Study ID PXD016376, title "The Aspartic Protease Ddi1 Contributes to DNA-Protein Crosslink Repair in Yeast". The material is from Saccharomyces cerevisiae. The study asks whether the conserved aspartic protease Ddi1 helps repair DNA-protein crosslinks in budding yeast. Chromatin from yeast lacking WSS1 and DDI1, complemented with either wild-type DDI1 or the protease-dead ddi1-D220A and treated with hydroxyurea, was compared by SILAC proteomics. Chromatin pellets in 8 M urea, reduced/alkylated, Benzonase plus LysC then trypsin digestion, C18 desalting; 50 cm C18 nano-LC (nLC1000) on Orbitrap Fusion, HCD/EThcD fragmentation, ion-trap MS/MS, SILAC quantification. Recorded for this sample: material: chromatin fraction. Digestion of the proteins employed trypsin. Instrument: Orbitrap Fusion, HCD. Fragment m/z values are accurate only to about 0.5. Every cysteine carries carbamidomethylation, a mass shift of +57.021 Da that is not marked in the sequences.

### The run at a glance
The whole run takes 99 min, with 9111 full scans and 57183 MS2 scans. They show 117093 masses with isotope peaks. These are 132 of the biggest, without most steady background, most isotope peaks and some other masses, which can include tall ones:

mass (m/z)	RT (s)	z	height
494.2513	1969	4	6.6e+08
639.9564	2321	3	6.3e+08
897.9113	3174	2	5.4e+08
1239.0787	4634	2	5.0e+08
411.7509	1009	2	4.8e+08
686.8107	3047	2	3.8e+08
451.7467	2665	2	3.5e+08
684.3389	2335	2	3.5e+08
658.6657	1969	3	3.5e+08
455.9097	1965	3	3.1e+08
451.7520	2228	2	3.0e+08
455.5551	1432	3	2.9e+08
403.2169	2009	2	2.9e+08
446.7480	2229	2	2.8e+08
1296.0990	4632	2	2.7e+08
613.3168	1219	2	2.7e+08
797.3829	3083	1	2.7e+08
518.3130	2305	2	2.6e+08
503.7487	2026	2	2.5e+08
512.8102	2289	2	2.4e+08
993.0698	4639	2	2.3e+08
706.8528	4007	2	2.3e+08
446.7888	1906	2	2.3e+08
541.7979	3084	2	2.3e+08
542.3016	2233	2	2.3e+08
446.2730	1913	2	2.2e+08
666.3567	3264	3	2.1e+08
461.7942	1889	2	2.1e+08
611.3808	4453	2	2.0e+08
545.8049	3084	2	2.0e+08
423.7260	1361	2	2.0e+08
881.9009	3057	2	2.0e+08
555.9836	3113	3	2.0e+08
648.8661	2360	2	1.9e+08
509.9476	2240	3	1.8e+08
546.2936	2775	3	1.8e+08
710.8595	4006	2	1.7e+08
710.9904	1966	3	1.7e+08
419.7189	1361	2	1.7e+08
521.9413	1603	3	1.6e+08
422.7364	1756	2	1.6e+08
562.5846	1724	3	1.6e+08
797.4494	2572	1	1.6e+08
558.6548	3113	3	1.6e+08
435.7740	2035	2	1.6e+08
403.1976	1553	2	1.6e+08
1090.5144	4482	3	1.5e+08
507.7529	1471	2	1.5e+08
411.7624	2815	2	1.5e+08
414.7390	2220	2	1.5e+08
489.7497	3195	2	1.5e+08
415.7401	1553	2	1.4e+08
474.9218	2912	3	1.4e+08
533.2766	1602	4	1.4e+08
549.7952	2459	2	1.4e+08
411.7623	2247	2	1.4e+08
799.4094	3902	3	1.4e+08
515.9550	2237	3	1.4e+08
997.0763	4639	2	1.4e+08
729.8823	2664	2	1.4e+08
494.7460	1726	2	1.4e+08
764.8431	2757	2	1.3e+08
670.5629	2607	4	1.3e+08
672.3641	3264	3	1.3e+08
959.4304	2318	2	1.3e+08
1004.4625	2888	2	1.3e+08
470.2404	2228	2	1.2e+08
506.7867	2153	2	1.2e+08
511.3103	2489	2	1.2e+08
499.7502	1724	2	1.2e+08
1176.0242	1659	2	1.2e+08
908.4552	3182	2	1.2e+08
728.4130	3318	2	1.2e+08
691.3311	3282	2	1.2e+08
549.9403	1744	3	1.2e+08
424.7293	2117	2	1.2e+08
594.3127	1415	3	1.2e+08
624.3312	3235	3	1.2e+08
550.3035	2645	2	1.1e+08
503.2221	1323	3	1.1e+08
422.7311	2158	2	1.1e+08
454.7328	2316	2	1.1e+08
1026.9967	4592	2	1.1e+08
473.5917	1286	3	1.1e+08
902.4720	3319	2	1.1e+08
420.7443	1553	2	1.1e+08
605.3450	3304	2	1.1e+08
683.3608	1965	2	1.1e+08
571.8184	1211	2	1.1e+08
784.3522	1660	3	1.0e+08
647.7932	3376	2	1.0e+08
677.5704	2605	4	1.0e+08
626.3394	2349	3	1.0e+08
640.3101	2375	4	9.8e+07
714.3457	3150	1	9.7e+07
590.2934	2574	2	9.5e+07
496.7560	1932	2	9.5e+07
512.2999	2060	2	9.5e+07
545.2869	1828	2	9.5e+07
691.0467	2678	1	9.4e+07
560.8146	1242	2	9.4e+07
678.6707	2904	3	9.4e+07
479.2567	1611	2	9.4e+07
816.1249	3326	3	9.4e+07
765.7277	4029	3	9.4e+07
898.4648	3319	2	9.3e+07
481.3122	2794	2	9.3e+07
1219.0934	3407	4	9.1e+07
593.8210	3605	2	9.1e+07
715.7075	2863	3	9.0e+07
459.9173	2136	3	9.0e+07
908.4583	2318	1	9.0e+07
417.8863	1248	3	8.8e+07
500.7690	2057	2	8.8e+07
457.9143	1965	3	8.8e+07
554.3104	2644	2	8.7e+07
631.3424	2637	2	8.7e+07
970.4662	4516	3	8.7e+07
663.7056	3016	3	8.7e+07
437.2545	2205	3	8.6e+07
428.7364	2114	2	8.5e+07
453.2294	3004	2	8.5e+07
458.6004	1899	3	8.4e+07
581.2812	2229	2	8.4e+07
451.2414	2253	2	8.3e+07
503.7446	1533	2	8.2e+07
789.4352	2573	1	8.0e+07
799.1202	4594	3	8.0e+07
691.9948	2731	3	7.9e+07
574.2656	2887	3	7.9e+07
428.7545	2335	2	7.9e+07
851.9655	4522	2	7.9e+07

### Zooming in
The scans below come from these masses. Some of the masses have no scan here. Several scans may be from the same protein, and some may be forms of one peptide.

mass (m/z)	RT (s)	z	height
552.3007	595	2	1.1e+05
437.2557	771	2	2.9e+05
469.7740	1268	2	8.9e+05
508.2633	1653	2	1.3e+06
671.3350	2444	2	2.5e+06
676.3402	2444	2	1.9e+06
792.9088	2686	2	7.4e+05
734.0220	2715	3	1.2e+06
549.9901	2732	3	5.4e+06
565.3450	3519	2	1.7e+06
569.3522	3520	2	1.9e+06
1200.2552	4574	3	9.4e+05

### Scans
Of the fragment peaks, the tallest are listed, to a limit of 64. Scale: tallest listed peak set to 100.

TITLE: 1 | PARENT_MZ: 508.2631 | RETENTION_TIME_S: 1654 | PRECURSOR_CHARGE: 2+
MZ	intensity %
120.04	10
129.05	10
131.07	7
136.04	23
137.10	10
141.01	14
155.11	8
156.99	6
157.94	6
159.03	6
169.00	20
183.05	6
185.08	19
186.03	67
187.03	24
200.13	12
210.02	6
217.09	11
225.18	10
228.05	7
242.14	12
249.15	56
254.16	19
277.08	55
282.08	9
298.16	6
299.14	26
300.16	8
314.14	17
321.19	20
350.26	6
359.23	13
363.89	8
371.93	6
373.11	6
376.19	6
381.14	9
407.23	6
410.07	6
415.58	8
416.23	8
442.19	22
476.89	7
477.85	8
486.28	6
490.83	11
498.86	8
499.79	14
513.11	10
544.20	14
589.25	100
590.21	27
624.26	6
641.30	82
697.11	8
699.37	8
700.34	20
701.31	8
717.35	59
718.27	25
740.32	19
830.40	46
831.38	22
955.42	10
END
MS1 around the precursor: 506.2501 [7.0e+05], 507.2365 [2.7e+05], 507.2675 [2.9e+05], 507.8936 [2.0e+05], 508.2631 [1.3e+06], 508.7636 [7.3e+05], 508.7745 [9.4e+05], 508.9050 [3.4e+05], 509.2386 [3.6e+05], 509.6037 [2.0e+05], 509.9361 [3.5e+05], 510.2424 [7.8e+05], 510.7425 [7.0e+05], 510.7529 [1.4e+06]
Matches:
  ANLQFQER[Label:13C(6)15N(4)], probability 99%
Protein: Outer spore wall assembly protein SHE10 (SHE10, P53075)
Peak assignments:
589.25 y4
186.03 b2
717.35 y5
830.40 y6
590.21 y4 M+1
299.14 b3
718.27 y5 M+1
442.19 y3
169.00 b2-NH3
700.34 y5-NH3
185.08 y1
314.14 y2
359.23 y5^2
120.04 immonium F
282.08 b3-NH3
701.31 y5-NH3 M+1
350.26 y5-H2O^2
157.94 a2

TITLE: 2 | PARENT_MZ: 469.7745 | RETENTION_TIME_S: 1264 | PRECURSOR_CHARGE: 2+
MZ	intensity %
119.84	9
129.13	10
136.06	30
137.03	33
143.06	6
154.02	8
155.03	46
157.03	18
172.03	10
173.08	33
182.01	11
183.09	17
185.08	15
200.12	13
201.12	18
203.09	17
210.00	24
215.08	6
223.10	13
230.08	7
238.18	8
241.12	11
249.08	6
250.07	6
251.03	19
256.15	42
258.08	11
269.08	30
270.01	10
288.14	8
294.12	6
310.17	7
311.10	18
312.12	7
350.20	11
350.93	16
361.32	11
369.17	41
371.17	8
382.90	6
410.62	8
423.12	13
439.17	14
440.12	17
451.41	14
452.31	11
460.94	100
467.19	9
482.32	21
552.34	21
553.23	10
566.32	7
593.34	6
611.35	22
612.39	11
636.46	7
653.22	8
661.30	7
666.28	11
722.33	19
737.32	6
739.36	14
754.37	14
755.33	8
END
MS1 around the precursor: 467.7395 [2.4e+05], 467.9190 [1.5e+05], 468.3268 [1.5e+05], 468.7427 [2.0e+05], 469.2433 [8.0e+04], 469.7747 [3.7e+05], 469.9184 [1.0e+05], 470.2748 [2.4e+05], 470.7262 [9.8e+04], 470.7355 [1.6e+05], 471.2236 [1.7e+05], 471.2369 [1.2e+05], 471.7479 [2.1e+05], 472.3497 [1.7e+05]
Matches:
  QAQEILTK[Label:13C(6)15N(2)], probability 99%
Protein: Exportin-1 (CRM1, P30822)
Peak assignments:
460.94 prec-H2O^2
155.03 y1
256.15 y2
369.17 y3
137.03 y1-H2O
611.35 y5
482.32 y4
722.33 y6-NH3
311.10 b3-NH3
183.09 b2-NH3
440.12 b4-NH3
439.17 b4-H2O
739.36 y6
200.12 b2
612.39 y5 M+1
182.01 b2-H2O
666.28 b6-NH3
172.03 a2
238.18 y2-H2O
310.17 b3-H2O
593.34 y5-H2O

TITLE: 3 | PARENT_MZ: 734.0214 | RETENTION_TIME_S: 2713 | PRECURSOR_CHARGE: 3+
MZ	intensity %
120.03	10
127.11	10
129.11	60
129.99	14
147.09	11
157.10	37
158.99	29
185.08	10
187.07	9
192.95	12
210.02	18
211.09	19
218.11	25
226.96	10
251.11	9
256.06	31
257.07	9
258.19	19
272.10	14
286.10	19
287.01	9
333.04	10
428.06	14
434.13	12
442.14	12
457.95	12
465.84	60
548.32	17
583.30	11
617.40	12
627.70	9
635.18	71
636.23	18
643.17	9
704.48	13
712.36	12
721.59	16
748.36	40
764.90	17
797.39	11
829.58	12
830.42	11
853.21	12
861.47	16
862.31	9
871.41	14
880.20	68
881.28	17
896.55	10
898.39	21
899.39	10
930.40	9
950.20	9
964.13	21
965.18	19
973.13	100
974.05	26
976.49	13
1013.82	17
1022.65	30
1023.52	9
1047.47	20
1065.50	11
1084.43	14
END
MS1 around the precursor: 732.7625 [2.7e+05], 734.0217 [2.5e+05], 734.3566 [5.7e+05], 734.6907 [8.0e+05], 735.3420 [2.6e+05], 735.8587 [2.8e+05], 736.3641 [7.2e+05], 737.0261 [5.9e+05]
Matches:
  GVVWTESHQEADLLSNTDAK, probability 99%
Protein: Probable metalloprotease ARX1 (ARX1, Q03862)
Peak assignments:
973.13 y17^2
635.18 y6
880.20 y16^2
129.11 a2 or y1-H2O
748.36 y7
157.10 b2
256.06 b3
1022.65 y18^2
158.99 immonium W
218.11 y2
1047.47 y10
636.23 y6 M+1
548.32 y5
764.90 y14^2
861.47 y8
721.59 y13^2
976.49 y9
442.14 b4
434.13 y4
829.58 y15^2
147.09 y1
333.04 y3
862.31 y8 M+1

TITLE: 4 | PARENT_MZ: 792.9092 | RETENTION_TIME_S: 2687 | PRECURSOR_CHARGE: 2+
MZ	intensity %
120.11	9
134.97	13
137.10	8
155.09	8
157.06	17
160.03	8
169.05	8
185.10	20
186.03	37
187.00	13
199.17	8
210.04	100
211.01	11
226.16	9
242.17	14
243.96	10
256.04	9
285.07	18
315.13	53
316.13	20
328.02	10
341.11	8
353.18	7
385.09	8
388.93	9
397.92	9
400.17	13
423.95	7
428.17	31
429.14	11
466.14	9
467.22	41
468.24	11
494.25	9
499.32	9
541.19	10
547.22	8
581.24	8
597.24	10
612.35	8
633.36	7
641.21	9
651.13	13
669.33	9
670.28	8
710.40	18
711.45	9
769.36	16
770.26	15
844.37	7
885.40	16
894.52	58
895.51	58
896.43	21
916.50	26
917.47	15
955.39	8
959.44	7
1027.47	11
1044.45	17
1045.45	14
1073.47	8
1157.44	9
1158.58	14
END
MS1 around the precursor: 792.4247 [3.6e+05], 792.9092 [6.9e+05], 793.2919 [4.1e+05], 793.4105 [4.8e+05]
Matches:
  ADQILQFSTNPQSK[Label:13C(6)15N(2)], probability 99%
Protein: Exportin-1 (CRM1, P30822)
Peak assignments:
315.13 b3
467.22 y4
428.17 b4
916.50 y8
1044.45 y9
769.36 y7
885.40 b8-H2O
917.47 y8 M+1
242.17 y2
1045.45 y9 M+1
187.00 b2
400.17 a4
1027.47 y9-NH3
468.24 y4 M+1
429.14 b4 M+1
541.19 b5
1157.44 y10
669.33 b6
120.11 immonium F
155.09 y1
137.10 y1-H2O
385.09 y7^2
169.05 b2-H2O
581.24 y5
353.18 y3-NH3

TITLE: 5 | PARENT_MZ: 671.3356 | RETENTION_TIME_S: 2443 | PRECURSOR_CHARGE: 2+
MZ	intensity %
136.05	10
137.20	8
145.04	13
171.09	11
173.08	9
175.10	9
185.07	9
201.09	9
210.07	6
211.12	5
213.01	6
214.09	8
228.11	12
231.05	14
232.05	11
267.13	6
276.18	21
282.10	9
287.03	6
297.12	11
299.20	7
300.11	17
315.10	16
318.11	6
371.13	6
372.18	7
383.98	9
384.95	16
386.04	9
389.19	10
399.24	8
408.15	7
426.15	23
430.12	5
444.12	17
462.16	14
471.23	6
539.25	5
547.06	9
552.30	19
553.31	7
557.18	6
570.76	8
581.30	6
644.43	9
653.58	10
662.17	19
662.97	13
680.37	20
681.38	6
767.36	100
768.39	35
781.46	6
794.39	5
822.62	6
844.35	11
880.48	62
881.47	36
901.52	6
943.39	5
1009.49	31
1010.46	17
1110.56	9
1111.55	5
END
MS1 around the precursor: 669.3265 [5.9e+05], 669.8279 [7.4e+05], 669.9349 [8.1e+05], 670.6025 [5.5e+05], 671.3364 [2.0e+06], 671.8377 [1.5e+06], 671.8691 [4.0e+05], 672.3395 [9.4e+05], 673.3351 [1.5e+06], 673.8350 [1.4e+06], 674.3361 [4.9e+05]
Matches:
  SGSTEISQYITR, probability 99%
Protein: Outer spore wall assembly protein SHE10 (SHE10, P53075)
Peak assignments:
767.36 y6
880.48 y7
881.47 y7 M+1
768.39 y6 M+1
1009.49 y8
276.18 y2
680.37 y5
552.30 y4
1010.46 y8 M+1
444.12 b5-H2O
315.10 b4-H2O
462.16 b5
145.04 b2
232.05 b3
389.19 y3
136.05 immonium Y
1110.56 y9
175.10 y1
214.09 b3-H2O
372.18 y3-NH3
553.31 y4 M+1
557.18 b6-H2O
681.38 y5 M+1
371.13 y3-H2O
1111.55 y9 M+1

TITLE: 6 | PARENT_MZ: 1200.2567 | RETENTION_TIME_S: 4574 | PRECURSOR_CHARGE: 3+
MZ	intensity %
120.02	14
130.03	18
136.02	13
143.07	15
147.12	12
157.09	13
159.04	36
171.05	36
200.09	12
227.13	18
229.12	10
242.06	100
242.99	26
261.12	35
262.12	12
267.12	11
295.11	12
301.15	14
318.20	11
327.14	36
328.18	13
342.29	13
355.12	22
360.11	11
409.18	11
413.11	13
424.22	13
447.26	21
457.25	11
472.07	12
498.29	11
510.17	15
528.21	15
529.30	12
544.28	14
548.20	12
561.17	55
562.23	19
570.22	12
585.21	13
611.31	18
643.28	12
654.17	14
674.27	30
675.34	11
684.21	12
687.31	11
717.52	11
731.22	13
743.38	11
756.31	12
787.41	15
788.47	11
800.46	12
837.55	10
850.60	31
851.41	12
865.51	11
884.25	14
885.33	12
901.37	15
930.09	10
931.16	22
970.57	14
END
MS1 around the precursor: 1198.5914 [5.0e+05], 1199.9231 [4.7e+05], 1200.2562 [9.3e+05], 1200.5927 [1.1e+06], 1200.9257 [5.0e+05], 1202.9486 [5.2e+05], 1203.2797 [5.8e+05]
Matches:
  GIAIPTTIDIDQISGGWCPEIDDTQNLLNWNK as its M+1 isotope, probability 90%
Protein: Probable metalloprotease ARX1 (ARX1, Q03862)
Peak assignments:
242.06 b3
561.17 y4
327.14 a4
171.05 b2
159.04 immonium W
261.12 y2
850.60 y14^2
674.27 y5
355.12 b4
447.26 y3
562.23 y4 M+1
130.03 y1-NH3
787.41 y6
901.37 y7
143.07 a2
424.22 a5
147.12 y1
675.34 y5 M+1

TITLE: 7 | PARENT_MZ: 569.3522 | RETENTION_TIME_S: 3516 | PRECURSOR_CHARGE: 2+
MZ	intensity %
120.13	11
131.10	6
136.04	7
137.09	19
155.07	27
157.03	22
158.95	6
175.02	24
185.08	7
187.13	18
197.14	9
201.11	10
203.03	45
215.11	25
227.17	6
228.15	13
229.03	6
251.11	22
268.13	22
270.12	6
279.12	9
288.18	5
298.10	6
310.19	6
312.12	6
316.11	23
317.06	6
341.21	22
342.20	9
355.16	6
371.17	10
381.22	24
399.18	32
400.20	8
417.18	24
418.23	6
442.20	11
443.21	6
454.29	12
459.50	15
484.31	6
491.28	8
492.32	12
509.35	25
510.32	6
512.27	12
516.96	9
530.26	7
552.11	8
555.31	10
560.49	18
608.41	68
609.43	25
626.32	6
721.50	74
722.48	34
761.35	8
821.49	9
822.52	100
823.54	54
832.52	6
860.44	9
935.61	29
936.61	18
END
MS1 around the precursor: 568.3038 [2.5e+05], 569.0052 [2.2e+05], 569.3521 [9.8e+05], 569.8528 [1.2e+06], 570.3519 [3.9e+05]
Matches:
  SDLTLVQILK[Label:13C(6)15N(2)], probability 99%
Protein: Exportin-1 (CRM1, P30822)
Peak assignments:
822.52 y7
721.50 y6
608.41 y5
823.54 y7 M+1
203.03 b2
722.48 y6 M+1
399.18 b4-H2O
935.61 y8
155.07 y1
609.43 y5 M+1
509.35 y4
381.22 y3
175.02 a2
417.18 b4
316.11 b3
251.11 y2-NH3
268.13 y2
137.09 y1-H2O
560.49 prec-H2O^2
936.61 y8 M+1
492.32 y4-NH3
512.27 b5-H2O
491.28 y4-H2O
400.20 b4-H2O M+1
185.08 b2-H2O
530.26 b5
510.32 y4 M+1
418.23 b4 M+1
298.10 b3-H2O
288.18 a3

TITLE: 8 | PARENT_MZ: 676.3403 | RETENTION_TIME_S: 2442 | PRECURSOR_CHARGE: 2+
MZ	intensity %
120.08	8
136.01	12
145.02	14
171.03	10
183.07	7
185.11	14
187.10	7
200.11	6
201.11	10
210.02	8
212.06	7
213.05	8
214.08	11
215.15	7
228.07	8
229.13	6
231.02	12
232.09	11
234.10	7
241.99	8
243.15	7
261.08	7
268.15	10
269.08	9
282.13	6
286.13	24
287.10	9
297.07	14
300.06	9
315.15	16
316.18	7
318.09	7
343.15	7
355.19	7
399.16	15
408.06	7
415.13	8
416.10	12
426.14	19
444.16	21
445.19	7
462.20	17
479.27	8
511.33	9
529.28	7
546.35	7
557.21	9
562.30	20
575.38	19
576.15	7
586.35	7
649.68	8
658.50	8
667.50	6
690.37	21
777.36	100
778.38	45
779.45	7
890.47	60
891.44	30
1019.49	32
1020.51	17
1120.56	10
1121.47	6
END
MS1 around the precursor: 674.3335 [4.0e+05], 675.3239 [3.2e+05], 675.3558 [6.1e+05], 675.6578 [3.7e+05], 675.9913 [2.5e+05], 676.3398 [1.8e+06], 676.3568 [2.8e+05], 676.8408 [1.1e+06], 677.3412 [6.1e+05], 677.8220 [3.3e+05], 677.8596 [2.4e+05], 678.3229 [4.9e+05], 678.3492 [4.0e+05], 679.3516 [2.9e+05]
Against scan 5, this peptide measures about 10.01 Da heavier. Shared peaks include scan 5's b2, b3 and b5. Shifted by that mass: scan 5's y1 to 185.11, y2 to 286.13, y3 to 399.16, y4 to 562.30, y5 to 690.37.
Matches:
  SGSTEISQYITR[Label:13C(6)15N(4)], probability 99%
Protein: Outer spore wall assembly protein SHE10 (SHE10, P53075)
Peak assignments:
777.36 y6
890.47 y7
778.38 y6 M+1
1019.49 y8
891.44 y7 M+1
286.13 y2
690.37 y5
444.16 b5-H2O
562.30 y4
575.38 b6
462.20 b5
1020.51 y8 M+1
315.15 b4-H2O
399.16 y3
145.02 b2
185.11 y1
136.01 immonium Y
214.08 b3-H2O
232.09 b3
268.15 y2-H2O
1120.56 y9
557.21 b6-H2O
445.19 b5-H2O M+1
1121.47 y9 M+1
667.50 prec-H2O^2

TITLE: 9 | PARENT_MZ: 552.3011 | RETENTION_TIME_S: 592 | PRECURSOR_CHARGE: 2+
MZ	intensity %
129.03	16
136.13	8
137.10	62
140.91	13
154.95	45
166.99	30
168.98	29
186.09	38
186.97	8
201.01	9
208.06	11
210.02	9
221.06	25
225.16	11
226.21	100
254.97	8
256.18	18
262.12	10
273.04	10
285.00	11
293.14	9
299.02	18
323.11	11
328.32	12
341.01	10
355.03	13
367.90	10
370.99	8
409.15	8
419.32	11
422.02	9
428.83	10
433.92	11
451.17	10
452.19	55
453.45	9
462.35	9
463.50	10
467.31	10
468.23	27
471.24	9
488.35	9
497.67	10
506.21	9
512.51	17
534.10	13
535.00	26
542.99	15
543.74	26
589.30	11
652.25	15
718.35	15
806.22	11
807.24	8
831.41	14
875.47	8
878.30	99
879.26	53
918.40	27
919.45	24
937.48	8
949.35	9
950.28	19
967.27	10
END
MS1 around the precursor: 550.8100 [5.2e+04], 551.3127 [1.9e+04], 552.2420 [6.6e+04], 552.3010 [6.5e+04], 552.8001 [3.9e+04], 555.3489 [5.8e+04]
Matches:
  GQSLEHPVTK[Label:13C(6)15N(2)], probability 99%
Protein: Small ribosomal subunit protein mS45 (MRPS35, P53292)
Peak assignments:
137.10 y1-H2O
452.19 y4
154.95 y1
186.09 b2
168.98 b2-NH3
918.40 y8
256.18 y2
718.35 y6
652.25 b6
831.41 y7
355.03 y3
589.30 y5
273.04 b3
949.35 b9
254.97 b3-H2O

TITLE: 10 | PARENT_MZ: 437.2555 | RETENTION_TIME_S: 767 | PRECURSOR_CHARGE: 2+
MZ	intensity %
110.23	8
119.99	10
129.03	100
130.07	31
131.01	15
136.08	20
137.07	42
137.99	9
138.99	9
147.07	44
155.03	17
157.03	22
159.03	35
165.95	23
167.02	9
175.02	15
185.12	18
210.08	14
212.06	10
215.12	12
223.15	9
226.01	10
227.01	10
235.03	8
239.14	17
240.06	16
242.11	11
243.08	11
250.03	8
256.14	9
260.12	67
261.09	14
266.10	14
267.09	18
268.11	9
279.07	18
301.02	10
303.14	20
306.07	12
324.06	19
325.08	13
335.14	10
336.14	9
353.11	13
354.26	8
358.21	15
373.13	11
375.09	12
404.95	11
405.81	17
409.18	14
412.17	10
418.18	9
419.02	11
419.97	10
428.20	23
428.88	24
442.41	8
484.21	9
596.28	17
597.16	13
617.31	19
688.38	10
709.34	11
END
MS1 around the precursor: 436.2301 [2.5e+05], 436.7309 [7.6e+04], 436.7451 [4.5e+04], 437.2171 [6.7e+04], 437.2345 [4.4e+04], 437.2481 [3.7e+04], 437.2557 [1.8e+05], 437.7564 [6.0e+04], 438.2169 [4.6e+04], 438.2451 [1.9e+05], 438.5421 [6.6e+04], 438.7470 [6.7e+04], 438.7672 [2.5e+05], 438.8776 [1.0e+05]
Matches:
  QKLEDLK, probability 85%
  QKIEDLK, probability 15%
Protein: UPF0642 protein YBL028C (YBL028C, P38202) (or a close relative)
Peak assignments (top candidate):
129.03 y1-H2O
260.12 y2
147.07 y1
428.20 prec-H2O^2
617.31 y5
596.28 b5-H2O
239.14 b2-H2O
353.11 b3-NH3
375.09 y3
242.11 y2-H2O
709.34 b6-H2O

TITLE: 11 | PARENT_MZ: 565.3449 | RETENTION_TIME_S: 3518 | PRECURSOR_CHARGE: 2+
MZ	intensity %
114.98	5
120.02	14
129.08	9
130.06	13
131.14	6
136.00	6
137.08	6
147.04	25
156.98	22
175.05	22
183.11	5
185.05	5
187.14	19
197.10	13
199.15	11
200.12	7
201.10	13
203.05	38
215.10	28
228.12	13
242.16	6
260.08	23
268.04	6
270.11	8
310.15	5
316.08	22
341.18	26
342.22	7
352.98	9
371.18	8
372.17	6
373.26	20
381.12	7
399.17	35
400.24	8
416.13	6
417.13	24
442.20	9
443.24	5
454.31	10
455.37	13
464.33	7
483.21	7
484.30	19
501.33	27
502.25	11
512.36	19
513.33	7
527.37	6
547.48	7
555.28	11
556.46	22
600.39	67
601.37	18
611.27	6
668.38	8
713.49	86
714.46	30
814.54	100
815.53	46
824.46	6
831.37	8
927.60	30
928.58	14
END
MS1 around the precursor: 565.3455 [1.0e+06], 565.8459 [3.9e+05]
Compared with scan 7, the neutral mass is about 8.01 Da lighter. The peaks in common include scan 7's b2, b3 and b4. Shifted by that mass: that scan's y1 to 147.04, y2 to 260.08, y3 to 373.26, y4 to 501.33, y5 to 600.39.
Matches:
  SDLTLVQILK, probability 99%
Protein: Exportin-1 (CRM1, P30822)
Peak assignments:
814.54 y7
713.49 y6
600.39 y5
815.53 y7 M+1
203.05 b2
399.17 b4-H2O
714.46 y6 M+1
927.60 y8
501.33 y4
147.04 y1
417.13 b4
260.08 y2
316.08 b3
556.46 prec-H2O^2
175.05 a2
373.26 y3
484.30 y4-NH3
601.37 y5 M+1
928.58 y8 M+1
130.06 y1-NH3
502.25 y4 M+1
129.08 y1-H2O
400.24 b4-H2O M+1
483.21 y4-H2O
464.33 y8^2
242.16 y2-H2O
611.27 b6-H2O
185.05 b2-H2O

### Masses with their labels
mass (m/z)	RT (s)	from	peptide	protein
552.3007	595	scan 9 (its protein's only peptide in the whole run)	GQSLEHPVTK[Label:13C(6)15N(2)]	MRPS35 (rests on one peptide)
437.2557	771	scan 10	QKLEDLK	YBL028C (or a close relative)
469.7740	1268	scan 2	QAQEILTK[Label:13C(6)15N(2)]	CRM1
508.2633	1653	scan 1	ANLQFQER[Label:13C(6)15N(4)]	SHE10
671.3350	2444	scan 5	SGSTEISQYITR	SHE10
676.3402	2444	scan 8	SGSTEISQYITR[Label:13C(6)15N(4)]	SHE10
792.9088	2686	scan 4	ADQILQFSTNPQSK[Label:13C(6)15N(2)]	CRM1
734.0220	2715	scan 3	GVVWTESHQEADLLSNTDAK	ARX1
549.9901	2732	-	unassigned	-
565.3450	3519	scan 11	SDLTLVQILK	CRM1
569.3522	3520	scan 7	SDLTLVQILK[Label:13C(6)15N(2)]	CRM1
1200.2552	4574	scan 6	GIAIPTTIDIDQISGGWCPEIDDTQNLLNWNK as its M+1 isotope	ARX1

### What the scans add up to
- Scans 1, 5 and 8: 2 peptides of Outer spore wall assembly protein SHE10 (SHE10, P53075). These scans cover residues 360-371 and 518-525 of its 577 residues.
- Scans 2, 4, 7 and 11: 3 peptides of Exportin-1 (CRM1, P30822). These scans cover residues 33-40, 51-64 and 118-127 of its 1084 residues.
- Scans 3 and 6: 2 peptides of Probable metalloprotease ARX1 (ARX1, Q03862). These scans cover residues 88-119 and 266-285 of its 593 residues.